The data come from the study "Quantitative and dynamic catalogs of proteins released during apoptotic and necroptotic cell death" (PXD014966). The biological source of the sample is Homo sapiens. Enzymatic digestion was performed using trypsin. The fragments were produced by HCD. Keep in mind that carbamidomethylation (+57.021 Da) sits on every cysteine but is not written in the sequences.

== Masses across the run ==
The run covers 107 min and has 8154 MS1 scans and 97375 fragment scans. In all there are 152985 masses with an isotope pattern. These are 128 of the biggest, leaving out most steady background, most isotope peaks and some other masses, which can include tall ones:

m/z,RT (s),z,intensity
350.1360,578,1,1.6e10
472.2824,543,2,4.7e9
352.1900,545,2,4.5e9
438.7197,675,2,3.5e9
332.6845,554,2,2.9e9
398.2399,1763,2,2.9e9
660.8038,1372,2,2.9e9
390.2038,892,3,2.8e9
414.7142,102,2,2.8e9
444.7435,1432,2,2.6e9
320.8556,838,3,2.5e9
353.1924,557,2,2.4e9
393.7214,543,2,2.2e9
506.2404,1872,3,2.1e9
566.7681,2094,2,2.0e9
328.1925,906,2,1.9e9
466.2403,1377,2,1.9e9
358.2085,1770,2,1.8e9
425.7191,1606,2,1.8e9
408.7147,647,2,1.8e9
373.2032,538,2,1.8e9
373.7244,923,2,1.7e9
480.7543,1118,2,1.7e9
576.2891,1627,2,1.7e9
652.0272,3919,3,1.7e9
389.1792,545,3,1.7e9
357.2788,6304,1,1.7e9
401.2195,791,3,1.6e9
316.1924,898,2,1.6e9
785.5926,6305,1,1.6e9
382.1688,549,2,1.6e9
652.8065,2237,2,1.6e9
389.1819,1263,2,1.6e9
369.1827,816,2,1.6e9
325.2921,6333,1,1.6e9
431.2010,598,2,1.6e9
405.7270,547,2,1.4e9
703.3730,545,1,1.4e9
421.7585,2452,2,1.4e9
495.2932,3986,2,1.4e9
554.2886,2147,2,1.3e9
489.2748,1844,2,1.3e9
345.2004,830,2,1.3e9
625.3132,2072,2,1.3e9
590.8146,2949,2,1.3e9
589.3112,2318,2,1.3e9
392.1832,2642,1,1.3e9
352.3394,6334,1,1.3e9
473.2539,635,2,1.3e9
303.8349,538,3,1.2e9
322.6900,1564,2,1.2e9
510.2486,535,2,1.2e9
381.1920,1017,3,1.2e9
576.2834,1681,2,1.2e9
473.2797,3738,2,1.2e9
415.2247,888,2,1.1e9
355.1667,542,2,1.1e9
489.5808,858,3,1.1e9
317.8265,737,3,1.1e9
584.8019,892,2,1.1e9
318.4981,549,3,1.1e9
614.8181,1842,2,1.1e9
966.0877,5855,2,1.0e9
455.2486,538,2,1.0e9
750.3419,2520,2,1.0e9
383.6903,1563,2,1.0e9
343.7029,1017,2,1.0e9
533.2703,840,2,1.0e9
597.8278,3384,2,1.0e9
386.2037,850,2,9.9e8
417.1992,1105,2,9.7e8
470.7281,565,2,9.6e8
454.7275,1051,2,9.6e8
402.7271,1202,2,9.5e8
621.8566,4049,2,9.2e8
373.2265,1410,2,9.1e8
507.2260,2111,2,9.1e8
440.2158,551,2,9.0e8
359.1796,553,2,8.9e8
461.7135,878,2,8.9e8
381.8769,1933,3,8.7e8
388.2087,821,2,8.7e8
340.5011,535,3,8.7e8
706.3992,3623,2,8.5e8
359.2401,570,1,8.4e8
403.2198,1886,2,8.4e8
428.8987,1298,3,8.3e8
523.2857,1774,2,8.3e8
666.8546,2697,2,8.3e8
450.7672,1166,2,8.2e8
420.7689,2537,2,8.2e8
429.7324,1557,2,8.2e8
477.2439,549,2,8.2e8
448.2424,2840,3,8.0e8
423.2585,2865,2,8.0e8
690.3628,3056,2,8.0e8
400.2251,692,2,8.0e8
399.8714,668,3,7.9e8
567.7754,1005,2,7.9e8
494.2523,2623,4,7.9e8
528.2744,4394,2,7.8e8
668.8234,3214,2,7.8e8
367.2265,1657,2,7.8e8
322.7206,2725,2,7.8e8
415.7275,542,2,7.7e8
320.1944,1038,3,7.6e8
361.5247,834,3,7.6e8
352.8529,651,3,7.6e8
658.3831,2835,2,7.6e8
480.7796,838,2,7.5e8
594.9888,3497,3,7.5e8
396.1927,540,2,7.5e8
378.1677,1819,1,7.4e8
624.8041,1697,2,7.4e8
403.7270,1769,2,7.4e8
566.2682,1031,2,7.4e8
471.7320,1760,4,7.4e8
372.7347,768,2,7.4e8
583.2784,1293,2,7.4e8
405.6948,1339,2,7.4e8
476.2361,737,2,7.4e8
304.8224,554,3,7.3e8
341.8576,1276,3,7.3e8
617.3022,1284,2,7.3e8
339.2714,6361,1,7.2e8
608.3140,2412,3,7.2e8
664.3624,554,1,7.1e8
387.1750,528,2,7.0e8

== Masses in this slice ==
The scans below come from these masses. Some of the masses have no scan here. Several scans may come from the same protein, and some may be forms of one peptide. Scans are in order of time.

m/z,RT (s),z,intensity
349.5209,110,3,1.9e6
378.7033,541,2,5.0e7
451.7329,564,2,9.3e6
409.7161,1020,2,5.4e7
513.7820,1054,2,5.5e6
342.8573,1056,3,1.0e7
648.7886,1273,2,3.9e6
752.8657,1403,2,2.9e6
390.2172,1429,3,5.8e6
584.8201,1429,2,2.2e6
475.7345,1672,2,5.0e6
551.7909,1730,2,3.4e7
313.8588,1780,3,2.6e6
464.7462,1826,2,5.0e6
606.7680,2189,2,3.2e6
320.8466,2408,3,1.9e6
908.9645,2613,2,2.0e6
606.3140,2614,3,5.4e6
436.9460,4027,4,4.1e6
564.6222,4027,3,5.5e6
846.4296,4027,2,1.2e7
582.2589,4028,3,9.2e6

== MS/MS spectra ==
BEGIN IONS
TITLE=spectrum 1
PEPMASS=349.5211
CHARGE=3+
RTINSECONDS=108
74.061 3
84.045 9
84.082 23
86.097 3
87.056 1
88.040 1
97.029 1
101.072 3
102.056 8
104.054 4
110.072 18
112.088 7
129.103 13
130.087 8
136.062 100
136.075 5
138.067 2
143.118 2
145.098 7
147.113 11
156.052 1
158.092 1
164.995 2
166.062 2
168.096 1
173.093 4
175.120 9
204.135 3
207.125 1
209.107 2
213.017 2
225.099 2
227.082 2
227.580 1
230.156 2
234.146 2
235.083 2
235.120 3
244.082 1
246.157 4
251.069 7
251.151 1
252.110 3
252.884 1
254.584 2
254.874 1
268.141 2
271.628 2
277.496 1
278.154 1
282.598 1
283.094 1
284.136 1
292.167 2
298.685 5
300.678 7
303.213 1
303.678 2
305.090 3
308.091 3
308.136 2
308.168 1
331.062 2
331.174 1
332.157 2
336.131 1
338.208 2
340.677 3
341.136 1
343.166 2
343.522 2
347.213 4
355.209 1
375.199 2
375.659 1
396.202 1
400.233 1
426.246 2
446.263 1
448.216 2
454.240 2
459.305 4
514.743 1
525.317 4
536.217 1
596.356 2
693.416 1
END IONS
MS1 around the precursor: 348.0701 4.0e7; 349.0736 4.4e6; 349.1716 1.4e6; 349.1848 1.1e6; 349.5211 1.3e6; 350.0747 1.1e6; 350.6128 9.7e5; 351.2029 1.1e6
Shortlist:
1. ESHPHGVKR (prob. 99%)
From: Small acidic protein (SMAP, O00193)
What each peak is: 175.120 (y1), 303.213 (y2), 459.305 (y4), 230.156 (y4(2+)), 596.356 (y5), 298.685 (y5(2+)), 693.416 (y6), 347.213 (y6(2+)), 277.496 (y7(3+)), 158.092 (y1-17), 336.131 (b3-18), 102.056 (a1), 343.522 (parent-18(3+)), 84.045 (E-18 immonium), 84.082 (K-17 immonium), 110.072 (H immonium), 112.088 (R-17 immonium)

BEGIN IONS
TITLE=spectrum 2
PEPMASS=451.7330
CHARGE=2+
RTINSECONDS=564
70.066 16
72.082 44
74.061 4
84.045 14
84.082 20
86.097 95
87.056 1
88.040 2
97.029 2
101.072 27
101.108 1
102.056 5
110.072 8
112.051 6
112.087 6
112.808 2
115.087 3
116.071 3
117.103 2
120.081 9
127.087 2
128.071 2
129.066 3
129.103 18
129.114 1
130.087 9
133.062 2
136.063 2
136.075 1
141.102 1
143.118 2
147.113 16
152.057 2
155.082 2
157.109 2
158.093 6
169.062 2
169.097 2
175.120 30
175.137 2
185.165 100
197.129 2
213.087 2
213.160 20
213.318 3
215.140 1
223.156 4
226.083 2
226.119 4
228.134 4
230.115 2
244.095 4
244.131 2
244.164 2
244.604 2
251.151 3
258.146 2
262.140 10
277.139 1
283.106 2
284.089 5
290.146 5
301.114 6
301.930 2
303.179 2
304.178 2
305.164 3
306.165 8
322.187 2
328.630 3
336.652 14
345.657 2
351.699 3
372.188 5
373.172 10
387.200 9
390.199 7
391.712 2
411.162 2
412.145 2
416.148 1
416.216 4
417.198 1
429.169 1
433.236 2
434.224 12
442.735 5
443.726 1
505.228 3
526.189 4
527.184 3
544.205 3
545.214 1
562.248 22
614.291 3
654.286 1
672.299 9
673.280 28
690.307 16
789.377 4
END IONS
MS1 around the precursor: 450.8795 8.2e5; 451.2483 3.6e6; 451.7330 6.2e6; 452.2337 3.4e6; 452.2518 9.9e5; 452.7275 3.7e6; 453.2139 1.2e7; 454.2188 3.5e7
Shortlist:
1. LVQGDQDK (prob. 99%)
From: Calcium-binding and coiled-coil domain-containing protein 2 (CALCOCO2, Q13137)
What each peak is: 147.113 (y1), 262.140 (y2), 390.199 (y3), 505.228 (y4), 562.248 (y5), 690.307 (y6), 345.657 (y6(2+)), 789.377 (y7), 213.160 (b2), 129.103 (y1-18), 130.087 (y1-17), 244.131 (y2-18), 372.188 (y3-18), 373.172 (y3-17), 244.604 (y4-17(2+)), 672.299 (y6-18), 673.280 (y6-17), 336.652 (y6-18(2+)), 185.165 (a2), 228.134 (internal VQ), 244.095 (internal DQ), 301.114 (internal QGD), 72.082 (V immonium), 84.045 (Q-17 immonium), 84.082 (K-17 immonium), 86.097 (L/I immonium), 88.040 (D immonium), 101.072 (Q immonium), 101.108 (K immonium)

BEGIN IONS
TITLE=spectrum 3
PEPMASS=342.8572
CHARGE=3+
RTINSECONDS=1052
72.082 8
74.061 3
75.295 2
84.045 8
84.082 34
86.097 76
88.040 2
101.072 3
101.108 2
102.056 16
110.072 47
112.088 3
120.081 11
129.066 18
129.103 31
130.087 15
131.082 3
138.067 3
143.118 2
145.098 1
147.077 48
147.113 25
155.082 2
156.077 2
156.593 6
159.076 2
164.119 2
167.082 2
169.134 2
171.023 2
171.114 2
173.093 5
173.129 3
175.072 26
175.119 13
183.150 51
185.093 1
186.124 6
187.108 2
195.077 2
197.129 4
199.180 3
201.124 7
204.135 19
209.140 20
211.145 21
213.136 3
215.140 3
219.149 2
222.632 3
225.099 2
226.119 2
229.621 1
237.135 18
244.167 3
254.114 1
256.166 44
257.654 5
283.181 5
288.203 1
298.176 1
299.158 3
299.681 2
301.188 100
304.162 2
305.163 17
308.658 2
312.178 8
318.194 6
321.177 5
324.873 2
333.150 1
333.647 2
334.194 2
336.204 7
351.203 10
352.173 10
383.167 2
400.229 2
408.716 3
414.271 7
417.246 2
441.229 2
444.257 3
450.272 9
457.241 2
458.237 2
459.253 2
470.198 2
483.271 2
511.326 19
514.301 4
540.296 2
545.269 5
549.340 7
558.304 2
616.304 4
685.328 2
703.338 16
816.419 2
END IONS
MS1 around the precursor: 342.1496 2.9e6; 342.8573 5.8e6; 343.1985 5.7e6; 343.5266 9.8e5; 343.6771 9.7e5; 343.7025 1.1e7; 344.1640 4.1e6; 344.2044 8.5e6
Shortlist:
1. LPISASHSSK (prob. 99%)
From: Nuclear pore complex protein Nup98-Nup96 (NUP98, P52948)
What each peak is: 147.113 (y1), 74.061 (y1(2+)), 321.177 (y3), 458.237 (y4), 229.621 (y4(2+)), 545.269 (y5), 616.304 (y6), 308.658 (y6(2+)), 703.338 (y7), 352.173 (y7(2+)), 816.419 (y8), 408.716 (y8(2+)), 457.241 (y9(2+)), 305.163 (y9(3+)), 211.145 (b2), 129.103 (y1-18), 130.087 (y1-17), 685.328 (y7-18), 183.150 (a2), 298.176 (internal PIS), 383.167 (internal SASH), 84.082 (K-17 immonium), 86.097 (L/I immonium), 101.108 (K immonium), 110.072 (H immonium)

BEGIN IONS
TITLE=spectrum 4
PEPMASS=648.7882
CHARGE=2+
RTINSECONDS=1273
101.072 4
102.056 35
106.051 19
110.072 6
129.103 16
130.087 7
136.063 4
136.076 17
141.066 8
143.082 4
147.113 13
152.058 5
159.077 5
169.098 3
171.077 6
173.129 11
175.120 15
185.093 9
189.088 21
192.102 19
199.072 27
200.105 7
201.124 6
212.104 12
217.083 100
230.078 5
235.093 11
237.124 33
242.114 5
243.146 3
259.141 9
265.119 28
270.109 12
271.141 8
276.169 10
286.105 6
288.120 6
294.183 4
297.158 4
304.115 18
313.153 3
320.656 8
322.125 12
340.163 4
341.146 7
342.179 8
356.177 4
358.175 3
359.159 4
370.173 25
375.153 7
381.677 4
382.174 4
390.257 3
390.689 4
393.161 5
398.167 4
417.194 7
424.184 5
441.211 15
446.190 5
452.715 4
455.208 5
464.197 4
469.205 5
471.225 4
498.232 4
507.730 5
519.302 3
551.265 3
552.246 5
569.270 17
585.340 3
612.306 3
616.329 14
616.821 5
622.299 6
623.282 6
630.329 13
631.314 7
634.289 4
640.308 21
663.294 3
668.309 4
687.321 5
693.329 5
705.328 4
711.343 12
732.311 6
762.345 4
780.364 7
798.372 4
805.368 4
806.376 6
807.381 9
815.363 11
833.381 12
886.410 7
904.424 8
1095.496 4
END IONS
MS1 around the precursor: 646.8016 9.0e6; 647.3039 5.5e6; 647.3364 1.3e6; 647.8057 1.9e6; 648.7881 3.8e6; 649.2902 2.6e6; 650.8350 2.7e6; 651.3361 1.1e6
Shortlist: unknown

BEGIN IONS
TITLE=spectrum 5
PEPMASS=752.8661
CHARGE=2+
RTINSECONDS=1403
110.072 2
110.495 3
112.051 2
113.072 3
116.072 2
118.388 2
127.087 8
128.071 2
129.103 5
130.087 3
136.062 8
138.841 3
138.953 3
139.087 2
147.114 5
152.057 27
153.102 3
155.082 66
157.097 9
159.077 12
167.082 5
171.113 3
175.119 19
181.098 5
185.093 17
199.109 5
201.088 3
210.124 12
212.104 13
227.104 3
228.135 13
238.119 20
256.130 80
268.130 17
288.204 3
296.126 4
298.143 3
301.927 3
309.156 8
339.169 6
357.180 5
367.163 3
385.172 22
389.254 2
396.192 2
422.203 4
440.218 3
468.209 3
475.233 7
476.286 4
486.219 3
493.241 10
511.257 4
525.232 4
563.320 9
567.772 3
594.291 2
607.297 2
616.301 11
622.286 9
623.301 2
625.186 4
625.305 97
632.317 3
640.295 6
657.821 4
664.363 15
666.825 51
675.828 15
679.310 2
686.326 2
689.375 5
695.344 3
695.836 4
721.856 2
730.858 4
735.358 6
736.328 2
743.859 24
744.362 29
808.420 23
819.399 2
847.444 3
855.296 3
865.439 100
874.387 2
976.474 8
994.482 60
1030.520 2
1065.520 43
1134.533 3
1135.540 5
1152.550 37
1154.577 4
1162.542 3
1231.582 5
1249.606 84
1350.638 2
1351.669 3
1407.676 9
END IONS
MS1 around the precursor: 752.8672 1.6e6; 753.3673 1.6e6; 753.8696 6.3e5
Shortlist:
1. PGTPSAEGGSTSSTLR (prob. 99%)
From: General transcription factor IIF subunit 1 (GTF2F1, P35269)
What each peak is: 175.119 (y1), 288.204 (y2), 389.254 (y3), 476.286 (y4), 563.320 (y5), 664.363 (y6), 808.420 (y8), 865.439 (y9), 994.482 (y10), 1065.520 (y11), 1152.550 (y12), 1249.606 (y13), 625.305 (y13(2+)), 675.828 (y14(2+)), 1407.676 (y15), 155.082 (b2), 256.130 (b3), 440.218 (b5), 511.257 (b6), 640.295 (b7), 976.474 (y10-18), 1134.533 (y12-18), 567.772 (y12-18(2+)), 616.301 (y13-18(2+)), 666.825 (y14-18(2+)), 238.119 (b3-18), 422.203 (b5-18), 493.241 (b6-18), 622.286 (b7-18), 679.310 (b8-18), 736.328 (b9-18), 127.087 (a2), 228.135 (a3), 743.859 (parent-18(2+)), 157.097 (internal PS-28), 159.077 (internal GT), 167.082 (internal PS-18), 171.113 (internal TP-28), 181.098 (internal TP-18), 185.093 (internal PS), 199.109 (internal TP), 201.088 (internal AE), 357.180 (internal TPSA), 385.172 (internal PSAE), 744.362 (parent-18(2+) isotope)

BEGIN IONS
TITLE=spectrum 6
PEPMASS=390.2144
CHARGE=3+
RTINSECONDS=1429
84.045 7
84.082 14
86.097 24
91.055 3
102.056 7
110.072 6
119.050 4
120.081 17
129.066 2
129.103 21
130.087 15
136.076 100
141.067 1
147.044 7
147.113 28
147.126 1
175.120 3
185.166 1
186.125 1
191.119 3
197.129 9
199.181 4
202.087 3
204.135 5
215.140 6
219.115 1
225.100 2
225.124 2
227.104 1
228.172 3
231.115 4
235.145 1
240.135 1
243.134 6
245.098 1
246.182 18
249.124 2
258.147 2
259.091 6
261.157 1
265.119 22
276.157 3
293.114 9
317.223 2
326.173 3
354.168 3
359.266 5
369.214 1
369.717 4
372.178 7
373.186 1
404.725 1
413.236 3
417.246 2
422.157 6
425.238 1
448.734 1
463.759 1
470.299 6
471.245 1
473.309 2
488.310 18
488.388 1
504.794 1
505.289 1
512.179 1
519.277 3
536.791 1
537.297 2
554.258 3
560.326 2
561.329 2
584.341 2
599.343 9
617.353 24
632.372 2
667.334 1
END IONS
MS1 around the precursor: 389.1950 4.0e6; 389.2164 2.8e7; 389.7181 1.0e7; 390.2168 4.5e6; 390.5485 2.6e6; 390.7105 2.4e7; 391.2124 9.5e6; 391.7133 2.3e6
Shortlist:
1. ELTSHQGVLGK (prob. 99%)
From: Leucine-rich melanocyte differentiation-associated protein (LRMDA, Q9H2I8)
What each peak is: 147.113 (y1), 204.135 (y2), 317.223 (y3), 473.309 (y5), 369.717 (y7(2+)), 413.236 (y8(2+)), 463.759 (y9(2+)), 243.134 (b2), 129.103 (y1-18), 130.087 (y1-17), 186.125 (y2-18), 584.341 (y6-17), 404.725 (y8-17(2+)), 225.124 (b2-18), 326.173 (b3-18), 102.056 (a1), 215.140 (a2), 84.045 (E-18 immonium), 84.082 (K-17 immonium), 86.097 (L/I immonium), 110.072 (H immonium)

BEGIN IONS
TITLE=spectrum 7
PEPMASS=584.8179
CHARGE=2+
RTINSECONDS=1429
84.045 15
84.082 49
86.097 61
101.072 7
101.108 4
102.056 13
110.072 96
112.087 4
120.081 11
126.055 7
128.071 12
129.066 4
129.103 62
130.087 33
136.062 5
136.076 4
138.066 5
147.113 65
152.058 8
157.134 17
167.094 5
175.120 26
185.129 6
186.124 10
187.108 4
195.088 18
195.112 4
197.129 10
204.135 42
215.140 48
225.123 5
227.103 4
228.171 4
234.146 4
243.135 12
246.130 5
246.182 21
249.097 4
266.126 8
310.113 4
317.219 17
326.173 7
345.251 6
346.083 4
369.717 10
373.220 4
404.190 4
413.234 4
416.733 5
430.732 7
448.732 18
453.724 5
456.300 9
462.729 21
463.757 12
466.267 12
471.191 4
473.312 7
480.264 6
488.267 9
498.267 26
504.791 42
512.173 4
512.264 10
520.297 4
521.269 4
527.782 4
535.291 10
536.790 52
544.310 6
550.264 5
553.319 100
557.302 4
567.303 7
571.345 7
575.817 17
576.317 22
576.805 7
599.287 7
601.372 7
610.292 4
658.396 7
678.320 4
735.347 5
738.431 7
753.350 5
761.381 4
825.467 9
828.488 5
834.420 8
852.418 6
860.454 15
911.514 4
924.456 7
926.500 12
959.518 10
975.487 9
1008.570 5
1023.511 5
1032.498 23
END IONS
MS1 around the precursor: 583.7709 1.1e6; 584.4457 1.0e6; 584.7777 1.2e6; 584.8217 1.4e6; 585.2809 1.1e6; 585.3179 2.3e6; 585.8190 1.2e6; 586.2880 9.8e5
The same neutral mass as scan 6, in a different charge state and at about the same time. Recurring here: scan 6's b2, y1, y2, y3, y5, y7(2+), y8(2+) and y9(2+).
Shortlist:
1. ELTSHQGVLGK (prob. 99%)
From: Leucine-rich melanocyte differentiation-associated protein (LRMDA, Q9H2I8)
What each peak is: 147.113 (y1), 204.135 (y2), 317.219 (y3), 473.312 (y5), 601.372 (y6), 738.431 (y7), 369.717 (y7(2+)), 825.467 (y8), 413.234 (y8(2+)), 926.500 (y9), 463.757 (y9(2+)), 520.297 (y10(2+)), 243.135 (b2), 753.350 (b7), 852.418 (b8), 129.103 (y1-18), 130.087 (y1-17), 186.124 (y2-18), 187.108 (y2-17), 225.123 (b2-18), 326.173 (b3-18), 550.264 (b5-18), 678.320 (b6-18), 735.347 (b7-18), 834.420 (b8-18), 102.056 (a1), 215.140 (a2), 575.817 (parent-18(2+)), 576.317 (parent-17(2+)), 84.045 (E-18 immonium), 84.082 (K-17 immonium), 86.097 (L/I immonium), 101.072 (Q immonium), 101.108 (K immonium), 110.072 (H immonium)

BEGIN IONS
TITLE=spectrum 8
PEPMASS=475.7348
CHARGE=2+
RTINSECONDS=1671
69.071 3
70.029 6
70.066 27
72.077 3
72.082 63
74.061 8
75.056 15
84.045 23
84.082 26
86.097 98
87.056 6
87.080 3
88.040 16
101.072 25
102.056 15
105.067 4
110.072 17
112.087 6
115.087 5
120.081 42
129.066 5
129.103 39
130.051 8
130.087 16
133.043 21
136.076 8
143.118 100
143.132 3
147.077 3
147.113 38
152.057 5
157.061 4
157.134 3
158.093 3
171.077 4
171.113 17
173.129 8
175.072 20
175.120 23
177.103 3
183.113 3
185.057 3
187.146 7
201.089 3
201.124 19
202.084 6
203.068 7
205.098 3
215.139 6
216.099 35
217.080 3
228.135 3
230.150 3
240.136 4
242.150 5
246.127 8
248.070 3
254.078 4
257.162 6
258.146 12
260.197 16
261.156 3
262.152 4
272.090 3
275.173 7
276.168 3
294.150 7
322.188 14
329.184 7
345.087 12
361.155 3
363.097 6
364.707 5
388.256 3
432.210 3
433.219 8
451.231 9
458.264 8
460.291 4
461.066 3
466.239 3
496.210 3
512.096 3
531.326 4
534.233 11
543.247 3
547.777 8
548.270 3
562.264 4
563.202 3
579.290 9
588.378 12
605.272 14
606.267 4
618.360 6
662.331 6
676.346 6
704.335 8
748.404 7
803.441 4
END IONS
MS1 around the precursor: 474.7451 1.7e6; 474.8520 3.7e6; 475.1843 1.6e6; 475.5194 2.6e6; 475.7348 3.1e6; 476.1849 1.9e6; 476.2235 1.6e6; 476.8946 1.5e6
Shortlist:
1. DSCISLQK (prob. 95%)
From: Calcium-binding and coiled-coil domain-containing protein 2 (CALCOCO2, Q13137)
What each peak is: 147.113 (y1), 275.173 (y2), 388.256 (y3), 588.378 (y5), 748.404 (y6), 203.068 (b2), 363.097 (b3), 129.103 (y1-18), 130.087 (y1-17), 257.162 (y2-18), 258.146 (y2-17), 458.264 (y4-17), 185.057 (b2-18), 345.087 (b3-18), 88.040 (a1), 175.072 (a2), 329.184 (internal SLQ), 361.155 (internal SCI), 84.045 (Q-17 immonium), 84.082 (K-17 immonium), 86.097 (L/I immonium), 101.072 (Q immonium), 133.043 (C(cam) immonium)
Probably mixed in: RFDDAVVQSDM(ox)K (3+, m/z 476.23): 294.150 (y2), 496.210 (y4), 534.233 (b4), 605.272 (b5), 704.335 (b6)

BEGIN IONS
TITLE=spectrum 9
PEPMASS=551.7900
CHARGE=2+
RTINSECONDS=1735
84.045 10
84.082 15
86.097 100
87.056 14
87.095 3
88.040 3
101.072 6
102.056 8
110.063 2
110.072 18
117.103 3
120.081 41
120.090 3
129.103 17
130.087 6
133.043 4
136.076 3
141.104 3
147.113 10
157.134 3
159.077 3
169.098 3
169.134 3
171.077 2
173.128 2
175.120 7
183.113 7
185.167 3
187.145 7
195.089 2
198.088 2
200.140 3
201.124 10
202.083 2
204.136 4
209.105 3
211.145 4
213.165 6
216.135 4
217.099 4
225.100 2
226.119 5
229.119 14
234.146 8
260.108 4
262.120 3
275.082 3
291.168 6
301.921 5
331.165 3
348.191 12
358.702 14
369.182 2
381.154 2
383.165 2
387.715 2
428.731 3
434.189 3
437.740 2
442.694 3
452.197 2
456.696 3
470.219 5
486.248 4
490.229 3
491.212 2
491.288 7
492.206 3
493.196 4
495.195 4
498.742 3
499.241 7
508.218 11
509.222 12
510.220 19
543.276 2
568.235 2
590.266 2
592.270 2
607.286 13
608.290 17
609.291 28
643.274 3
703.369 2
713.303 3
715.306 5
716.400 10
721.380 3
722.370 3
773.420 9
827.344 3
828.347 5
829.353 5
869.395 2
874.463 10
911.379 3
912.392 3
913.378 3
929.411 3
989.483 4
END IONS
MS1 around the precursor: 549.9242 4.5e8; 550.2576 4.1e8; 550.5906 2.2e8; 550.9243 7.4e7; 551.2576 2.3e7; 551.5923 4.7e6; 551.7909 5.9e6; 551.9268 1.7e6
Shortlist:
1. LDTGPQSLSGK (prob. 99%)
From: General transcription factor IIF subunit 1 (GTF2F1, P35269)
What each peak is: 147.113 (y1), 204.136 (y2), 291.168 (y3), 491.288 (y5), 716.400 (y7), 358.702 (y7(2+)), 773.420 (y8), 874.463 (y9), 437.740 (y9(2+)), 989.483 (y10), 229.119 (b2), 129.103 (y1-18), 130.087 (y1-17), 428.731 (y9-18(2+)), 486.248 (y10-18(2+)), 369.182 (b4-18), 201.124 (a2), 543.276 (parent-17(2+)), 84.045 (Q-17 immonium), 84.082 (K-17 immonium), 86.097 (L/I immonium), 88.040 (D immonium), 101.072 (Q immonium)

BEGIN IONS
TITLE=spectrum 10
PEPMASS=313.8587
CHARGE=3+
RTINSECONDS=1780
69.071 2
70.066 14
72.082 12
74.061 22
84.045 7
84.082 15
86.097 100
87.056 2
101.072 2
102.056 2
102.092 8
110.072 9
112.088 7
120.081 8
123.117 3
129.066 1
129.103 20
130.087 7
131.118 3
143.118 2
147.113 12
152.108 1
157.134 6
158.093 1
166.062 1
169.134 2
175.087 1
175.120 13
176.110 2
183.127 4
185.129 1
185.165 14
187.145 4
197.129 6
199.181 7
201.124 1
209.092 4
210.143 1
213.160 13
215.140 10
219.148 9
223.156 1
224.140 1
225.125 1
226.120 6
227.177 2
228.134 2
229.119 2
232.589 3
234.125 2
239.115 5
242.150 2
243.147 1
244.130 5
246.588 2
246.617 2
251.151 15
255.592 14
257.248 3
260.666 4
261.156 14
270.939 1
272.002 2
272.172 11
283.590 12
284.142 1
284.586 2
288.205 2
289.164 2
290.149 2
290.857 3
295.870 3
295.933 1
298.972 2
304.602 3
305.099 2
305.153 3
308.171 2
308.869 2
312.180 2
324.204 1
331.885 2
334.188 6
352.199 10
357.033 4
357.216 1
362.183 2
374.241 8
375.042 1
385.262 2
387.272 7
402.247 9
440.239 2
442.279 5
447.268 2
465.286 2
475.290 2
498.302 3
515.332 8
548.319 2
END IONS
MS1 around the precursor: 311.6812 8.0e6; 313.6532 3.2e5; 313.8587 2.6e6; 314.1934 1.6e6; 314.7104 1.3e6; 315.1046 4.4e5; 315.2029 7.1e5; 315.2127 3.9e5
Shortlist:
1. LHTLTLNK (prob. 99%)
From: Leucine-rich melanocyte differentiation-associated protein (LRMDA, Q9H2I8)
What each peak is: 147.113 (y1), 74.061 (y1(2+)), 261.156 (y2), 374.241 (y3), 475.290 (y4), 251.151 (b2), 352.199 (b3), 465.286 (b4), 129.103 (y1-18), 130.087 (y1-17), 243.147 (y2-18), 244.130 (y2-17), 357.216 (y3-17), 334.188 (b3-18), 447.268 (b4-18), 224.140 (b4-18(2+)), 548.319 (b5-18), 223.156 (a2), 324.204 (a3), 84.082 (K-17 immonium), 86.097 (L/I immonium), 87.056 (N immonium), 110.072 (H immonium)

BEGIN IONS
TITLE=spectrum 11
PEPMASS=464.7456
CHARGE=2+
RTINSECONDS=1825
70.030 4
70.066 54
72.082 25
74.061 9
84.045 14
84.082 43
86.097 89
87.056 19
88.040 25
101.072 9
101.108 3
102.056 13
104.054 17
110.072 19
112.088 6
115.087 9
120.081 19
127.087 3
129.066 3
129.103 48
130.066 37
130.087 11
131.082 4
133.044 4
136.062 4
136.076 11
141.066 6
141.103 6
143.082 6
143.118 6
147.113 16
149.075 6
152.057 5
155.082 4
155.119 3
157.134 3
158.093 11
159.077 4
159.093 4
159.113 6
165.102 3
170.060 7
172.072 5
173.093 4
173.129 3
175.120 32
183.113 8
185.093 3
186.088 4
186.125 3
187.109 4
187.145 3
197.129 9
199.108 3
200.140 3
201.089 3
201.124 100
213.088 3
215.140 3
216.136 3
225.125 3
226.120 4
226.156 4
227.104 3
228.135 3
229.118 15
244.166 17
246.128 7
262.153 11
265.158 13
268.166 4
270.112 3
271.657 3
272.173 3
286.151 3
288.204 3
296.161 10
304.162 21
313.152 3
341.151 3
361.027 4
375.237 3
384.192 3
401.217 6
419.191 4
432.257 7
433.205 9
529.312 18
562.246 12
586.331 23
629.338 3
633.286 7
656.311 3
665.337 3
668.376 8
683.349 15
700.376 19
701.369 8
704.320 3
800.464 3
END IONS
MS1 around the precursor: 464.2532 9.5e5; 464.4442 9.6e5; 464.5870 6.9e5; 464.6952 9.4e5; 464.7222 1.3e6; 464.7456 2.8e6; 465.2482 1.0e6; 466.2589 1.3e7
Shortlist:
1. DLNGPGLSR (prob. 99%)
From: Regulation of nuclear pre-mRNA domain-containing protein 2 (RPRD2, Q5VT52)
What each peak is: 175.120 (y1), 262.153 (y2), 375.237 (y3), 432.257 (y4), 529.312 (y5), 265.158 (y5(2+)), 586.331 (y6), 700.376 (y7), 229.118 (b2), 158.093 (y1-17), 683.349 (y7-17), 88.040 (a1), 201.124 (a2), 268.166 (internal PGL), 70.066 (P immonium), 86.097 (L/I immonium), 87.056 (N immonium), 112.088 (R-17 immonium)

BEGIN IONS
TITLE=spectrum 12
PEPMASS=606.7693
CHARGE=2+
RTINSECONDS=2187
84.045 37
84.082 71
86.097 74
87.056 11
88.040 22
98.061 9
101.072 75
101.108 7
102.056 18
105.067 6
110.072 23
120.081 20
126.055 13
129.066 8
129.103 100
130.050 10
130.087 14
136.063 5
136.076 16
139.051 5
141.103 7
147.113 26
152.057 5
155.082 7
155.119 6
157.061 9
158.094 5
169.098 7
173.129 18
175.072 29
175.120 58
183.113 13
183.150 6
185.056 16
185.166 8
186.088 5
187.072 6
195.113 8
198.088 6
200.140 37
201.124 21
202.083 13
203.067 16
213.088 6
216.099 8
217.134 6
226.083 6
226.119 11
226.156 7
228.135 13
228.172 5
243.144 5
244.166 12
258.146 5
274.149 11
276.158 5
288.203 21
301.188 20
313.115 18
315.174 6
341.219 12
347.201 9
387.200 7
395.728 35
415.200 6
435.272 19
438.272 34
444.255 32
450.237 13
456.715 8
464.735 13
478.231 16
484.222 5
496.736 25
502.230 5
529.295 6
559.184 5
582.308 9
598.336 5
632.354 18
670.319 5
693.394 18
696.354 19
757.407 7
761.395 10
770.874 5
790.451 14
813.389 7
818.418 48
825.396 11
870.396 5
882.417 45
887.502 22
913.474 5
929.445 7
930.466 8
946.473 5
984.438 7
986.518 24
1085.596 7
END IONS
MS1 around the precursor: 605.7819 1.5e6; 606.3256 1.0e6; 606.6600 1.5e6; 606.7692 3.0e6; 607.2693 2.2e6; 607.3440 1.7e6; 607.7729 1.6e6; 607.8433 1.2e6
Shortlist:
1. DSQGENM(ox)FLR (prob. 99%)
From: Nuclear pore complex protein Nup93 (NUP93, Q8N1F7)
What each peak is: 175.120 (y1), 288.203 (y2), 435.272 (y3), 582.308 (y4), 696.354 (y5), 825.396 (y6), 882.417 (y7), 203.067 (b2), 158.094 (y1-17), 632.354 (y5-64), 761.395 (y6-64), 818.418 (y7-64), 946.473 (y8-64), 496.736 (y8-18(2+)), 185.056 (b2-18), 313.115 (b3-18), 88.040 (a1), 175.072 (a2), 84.045 (E-18 immonium), 86.097 (L/I immonium), 87.056 (N immonium), 101.072 (Q immonium), 102.056 (E immonium), 120.081 (F immonium)
Probably mixed in: NKPGPYSSVPPPSAPPPK (3+, m/z 606.33): 147.113 (y1), 243.144 (b2), 244.166 (y2), 341.219 (y3), 438.272 (y4), 693.394 (y7), 790.451 (y8), 887.502 (y9), 930.466 (b9)

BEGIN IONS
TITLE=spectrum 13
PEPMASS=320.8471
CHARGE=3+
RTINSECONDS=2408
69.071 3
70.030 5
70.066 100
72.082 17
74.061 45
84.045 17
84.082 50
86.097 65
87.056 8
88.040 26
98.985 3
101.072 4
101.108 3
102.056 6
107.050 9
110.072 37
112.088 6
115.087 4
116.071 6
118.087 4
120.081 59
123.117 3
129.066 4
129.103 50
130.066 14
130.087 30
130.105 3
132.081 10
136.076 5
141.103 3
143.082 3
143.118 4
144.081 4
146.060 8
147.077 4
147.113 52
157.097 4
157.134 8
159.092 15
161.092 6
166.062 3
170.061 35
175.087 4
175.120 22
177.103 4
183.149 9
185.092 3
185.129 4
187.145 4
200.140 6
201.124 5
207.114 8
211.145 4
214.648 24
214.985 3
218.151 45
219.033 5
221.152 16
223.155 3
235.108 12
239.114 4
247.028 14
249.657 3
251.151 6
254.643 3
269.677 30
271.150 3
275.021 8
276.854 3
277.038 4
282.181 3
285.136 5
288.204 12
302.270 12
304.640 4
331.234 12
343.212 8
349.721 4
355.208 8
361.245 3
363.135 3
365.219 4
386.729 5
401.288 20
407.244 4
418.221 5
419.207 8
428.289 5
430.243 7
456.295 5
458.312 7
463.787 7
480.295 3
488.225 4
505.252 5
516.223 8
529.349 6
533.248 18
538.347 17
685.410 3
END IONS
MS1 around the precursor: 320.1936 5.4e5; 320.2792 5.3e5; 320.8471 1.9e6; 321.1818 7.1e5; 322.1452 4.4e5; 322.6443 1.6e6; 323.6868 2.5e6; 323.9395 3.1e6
Shortlist:
1. TSSFHLLR (prob. 99%)
From: Proline-rich protein 12 (PRR12, Q9ULL5)
What each peak is: 175.120 (y1), 288.204 (y2), 401.288 (y3), 538.347 (y4), 269.677 (y4(2+)), 685.410 (y5), 343.212 (y5(2+)), 386.729 (y6(2+)), 430.243 (y7(2+)), 74.061 (a1), 161.092 (a2), 86.097 (L/I immonium), 110.072 (H immonium), 112.088 (R-17 immonium), 120.081 (F immonium)

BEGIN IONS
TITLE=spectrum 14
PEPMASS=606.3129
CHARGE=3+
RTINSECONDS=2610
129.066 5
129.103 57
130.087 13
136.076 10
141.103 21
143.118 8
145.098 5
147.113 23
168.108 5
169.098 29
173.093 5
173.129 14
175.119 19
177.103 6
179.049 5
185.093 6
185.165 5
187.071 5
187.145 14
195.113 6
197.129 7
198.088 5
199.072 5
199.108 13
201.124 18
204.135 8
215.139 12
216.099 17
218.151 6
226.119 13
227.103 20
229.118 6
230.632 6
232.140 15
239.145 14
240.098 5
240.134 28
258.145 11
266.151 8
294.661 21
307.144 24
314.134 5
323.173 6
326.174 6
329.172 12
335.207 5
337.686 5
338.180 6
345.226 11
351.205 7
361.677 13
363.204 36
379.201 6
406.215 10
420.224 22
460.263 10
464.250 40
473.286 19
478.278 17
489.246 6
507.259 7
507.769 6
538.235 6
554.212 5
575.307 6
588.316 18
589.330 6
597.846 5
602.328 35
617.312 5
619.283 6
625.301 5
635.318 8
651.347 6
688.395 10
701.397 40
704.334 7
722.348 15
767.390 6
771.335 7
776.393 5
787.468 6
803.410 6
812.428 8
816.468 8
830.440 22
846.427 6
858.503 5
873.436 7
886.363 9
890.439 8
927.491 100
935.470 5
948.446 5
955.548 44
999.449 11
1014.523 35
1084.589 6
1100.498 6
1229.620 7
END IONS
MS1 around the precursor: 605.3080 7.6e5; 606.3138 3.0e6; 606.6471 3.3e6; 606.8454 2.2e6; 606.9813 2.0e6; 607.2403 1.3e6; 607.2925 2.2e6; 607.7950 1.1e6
Shortlist:
1. PAPPPQSQSPEVEQLGR (prob. 99%)
From: Nuclear pore complex protein Nup98-Nup96 (NUP98, P52948)
What each peak is: 175.119 (y1), 232.140 (y2), 345.226 (y3), 473.286 (y4), 602.328 (y5), 701.397 (y6), 351.205 (y6(2+)), 830.440 (y7), 927.491 (y8), 464.250 (y8(2+)), 1014.523 (y9), 507.769 (y9(2+)), 1229.620 (y11), 776.393 (y14(2+)), 169.098 (b2), 266.151 (b3), 363.204 (b4), 588.316 (b6), 803.410 (b8), 890.439 (b9), 812.428 (y7-18), 767.390 (y14-18(2+)), 141.103 (a2), 335.207 (a4), 185.093 (internal SP), 195.113 (internal PP), 198.088 (internal QS-18), 199.108 (internal PE-28), 201.124 (internal EV-28), 216.099 (internal QS), 226.119 (internal PQ), 227.103 (internal PE), 229.118 (internal EV), 314.134 (internal SPE), 323.173 (internal PPQ), 326.174 (internal PEV), 420.224 (internal PPPQ), 507.259 (internal PPPQS), 625.301 (internal PPQSQS), 635.318 (internal PPPQSQ)

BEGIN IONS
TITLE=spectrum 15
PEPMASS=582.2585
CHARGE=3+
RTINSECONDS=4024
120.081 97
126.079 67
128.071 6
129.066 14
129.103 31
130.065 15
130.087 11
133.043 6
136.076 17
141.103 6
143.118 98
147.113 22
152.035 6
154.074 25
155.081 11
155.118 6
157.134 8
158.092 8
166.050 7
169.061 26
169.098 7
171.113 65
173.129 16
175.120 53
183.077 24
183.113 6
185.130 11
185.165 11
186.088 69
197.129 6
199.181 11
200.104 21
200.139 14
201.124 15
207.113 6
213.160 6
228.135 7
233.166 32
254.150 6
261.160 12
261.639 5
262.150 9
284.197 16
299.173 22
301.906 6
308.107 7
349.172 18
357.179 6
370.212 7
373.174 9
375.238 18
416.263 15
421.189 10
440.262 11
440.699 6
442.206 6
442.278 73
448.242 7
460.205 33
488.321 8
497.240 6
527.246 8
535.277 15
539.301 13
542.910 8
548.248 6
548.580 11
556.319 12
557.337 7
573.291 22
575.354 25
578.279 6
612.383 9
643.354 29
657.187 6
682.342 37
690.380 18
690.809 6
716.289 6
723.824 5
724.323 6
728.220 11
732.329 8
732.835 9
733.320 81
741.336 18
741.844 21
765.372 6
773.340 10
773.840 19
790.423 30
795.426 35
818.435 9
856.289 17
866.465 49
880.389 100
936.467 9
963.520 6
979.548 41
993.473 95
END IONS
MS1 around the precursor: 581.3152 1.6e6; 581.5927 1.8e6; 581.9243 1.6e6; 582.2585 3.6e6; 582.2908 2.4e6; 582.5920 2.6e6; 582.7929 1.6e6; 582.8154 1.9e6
Shortlist:
1. AQQEFAAGVFSNPAVR plus an iron(III) ion in place of three protons (+52.911 Da), site not determined (prob. 90%)
From: Secretory carrier-associated membrane protein 3 (SCAMP3, O14828)
What each peak is: 175.120 (y1), 442.278 (y4), 556.319 (y5), 643.354 (y6), 790.423 (y7), 773.340 (y14(2+)), 200.104 (b2), 657.187 (b5), 728.220 (b6), 856.289 (b8), 158.092 (y1-17), 539.301 (y5-17), 183.077 (b2-17), 228.135 (internal AGV), 299.173 (internal AAGV), 120.081 (F immonium)

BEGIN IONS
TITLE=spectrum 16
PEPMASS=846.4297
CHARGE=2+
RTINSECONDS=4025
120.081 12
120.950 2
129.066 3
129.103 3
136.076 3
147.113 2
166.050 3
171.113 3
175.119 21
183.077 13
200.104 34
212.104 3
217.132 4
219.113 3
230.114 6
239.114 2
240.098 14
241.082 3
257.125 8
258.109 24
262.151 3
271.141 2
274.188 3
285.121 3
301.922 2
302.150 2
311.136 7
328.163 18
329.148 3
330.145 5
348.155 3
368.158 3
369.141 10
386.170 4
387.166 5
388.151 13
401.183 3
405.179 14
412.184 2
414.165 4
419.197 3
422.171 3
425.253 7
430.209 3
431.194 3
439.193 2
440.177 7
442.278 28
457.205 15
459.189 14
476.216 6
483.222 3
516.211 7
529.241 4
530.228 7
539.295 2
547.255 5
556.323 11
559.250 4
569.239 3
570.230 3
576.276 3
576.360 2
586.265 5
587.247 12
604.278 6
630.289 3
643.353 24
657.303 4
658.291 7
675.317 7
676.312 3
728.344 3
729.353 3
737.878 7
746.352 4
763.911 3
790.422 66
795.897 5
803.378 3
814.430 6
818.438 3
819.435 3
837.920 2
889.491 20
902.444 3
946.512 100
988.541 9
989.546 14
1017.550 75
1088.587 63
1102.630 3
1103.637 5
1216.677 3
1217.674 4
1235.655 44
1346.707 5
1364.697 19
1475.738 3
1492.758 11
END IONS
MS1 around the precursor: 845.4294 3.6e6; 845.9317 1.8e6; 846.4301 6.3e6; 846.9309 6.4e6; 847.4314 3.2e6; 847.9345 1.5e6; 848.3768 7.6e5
Relative to scan 15, this peptide measures about 52.91 Da lighter. The peaks in common include that scan's b2, y1, y4, y5, y6 and y7. Moved by the same mass: that scan's b5 to 604.278, b6 to 675.317, b8 to 803.378.
Shortlist:
1. AQQEFAAGVFSNPAVR (prob. 99%)
From: Secretory carrier-associated membrane protein 3 (SCAMP3, O14828)
What each peak is: 175.119 (y1), 274.188 (y2), 442.278 (y4), 556.323 (y5), 643.353 (y6), 790.422 (y7), 889.491 (y8), 946.512 (y9), 1017.550 (y10), 1088.587 (y11), 1235.655 (y12), 1364.697 (y13), 1492.758 (y14), 200.104 (b2), 328.163 (b3), 457.205 (b4), 604.278 (b5), 675.317 (b6), 746.352 (b7), 803.378 (b8), 902.444 (b9), 425.253 (y4-17), 539.295 (y5-17), 1475.738 (y14-17), 737.878 (y14-18(2+)), 183.077 (b2-17), 311.136 (b3-17), 439.193 (b4-18), 440.177 (b4-17), 586.265 (b5-18), 587.247 (b5-17), 657.303 (b6-18), 658.291 (b6-17), 728.344 (b7-18), 576.276 (a5), 837.920 (parent-17(2+)), 129.066 (internal AG), 171.113 (internal AV), 212.104 (internal NP), 219.113 (internal FA), 230.114 (internal QE-28), 240.098 (internal QE-18), 257.125 (internal QQ), 258.109 (internal QE), 330.145 (internal EFA-18), 348.155 (internal EFA), 368.158 (internal QQE-18), 386.170 (internal QQE), 387.166 (internal QEF-18), 405.179 (internal QEF), 419.197 (internal EFAA), 476.216 (internal QEFA), 120.081 (F immonium)

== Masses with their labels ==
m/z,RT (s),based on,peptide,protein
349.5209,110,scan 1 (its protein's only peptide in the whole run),ESHPHGVKR,SMAP (rests on one peptide)
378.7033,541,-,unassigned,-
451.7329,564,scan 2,LVQGDQDK,CALCOCO2
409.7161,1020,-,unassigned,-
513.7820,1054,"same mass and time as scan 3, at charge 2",LPISASHSSK,NUP98
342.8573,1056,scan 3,LPISASHSSK,NUP98
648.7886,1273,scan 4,unassigned,-
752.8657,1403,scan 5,PGTPSAEGGSTSSTLR,GTF2F1
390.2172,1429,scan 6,ELTSHQGVLGK,LRMDA
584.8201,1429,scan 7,ELTSHQGVLGK,LRMDA
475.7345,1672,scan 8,DSCISLQK,CALCOCO2
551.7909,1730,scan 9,LDTGPQSLSGK,GTF2F1
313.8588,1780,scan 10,LHTLTLNK,LRMDA
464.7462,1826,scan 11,DLNGPGLSR,RPRD2
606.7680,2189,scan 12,DSQGENM(ox)FLR,NUP93
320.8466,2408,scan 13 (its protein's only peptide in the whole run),TSSFHLLR,PRR12 (rests on one peptide)
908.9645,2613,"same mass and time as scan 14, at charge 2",PAPPPQSQSPEVEQLGR,NUP98
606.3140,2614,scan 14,PAPPPQSQSPEVEQLGR,NUP98
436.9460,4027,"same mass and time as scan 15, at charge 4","AQQEFAAGVFSNPAVR and an iron(III) ion in place of three protons (+52.911 Da), position not fixed by the fragments",SCAMP3
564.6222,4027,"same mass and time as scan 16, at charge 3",AQQEFAAGVFSNPAVR,SCAMP3
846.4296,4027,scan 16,AQQEFAAGVFSNPAVR,SCAMP3
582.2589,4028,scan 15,"AQQEFAAGVFSNPAVR and an iron(III) ion in place of three protons (+52.911 Da), position not fixed by the fragments",SCAMP3

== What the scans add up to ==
- Scans 2 and 8: 2 peptides of Calcium-binding and coiled-coil domain-containing protein 2 (CALCOCO2, Q13137). These scans cover residues 161-168 and 247-254 of its 446 residues.
- Scans 3 and 14: 2 peptides of Nuclear pore complex protein Nup98-Nup96 (NUP98, P52948). These scans cover residues 926-942 and 1031-1040 of its 1817 residues.
- Scans 5 and 9: 2 peptides of General transcription factor IIF subunit 1 (GTF2F1, P35269). These scans cover residues 387-402 and 425-435 of its 517 residues.
- Scans 6, 7 and 10: 2 peptides of Leucine-rich melanocyte differentiation-associated protein (LRMDA, Q9H2I8). These scans cover residues 49-56 and 167-177 of its 198 residues.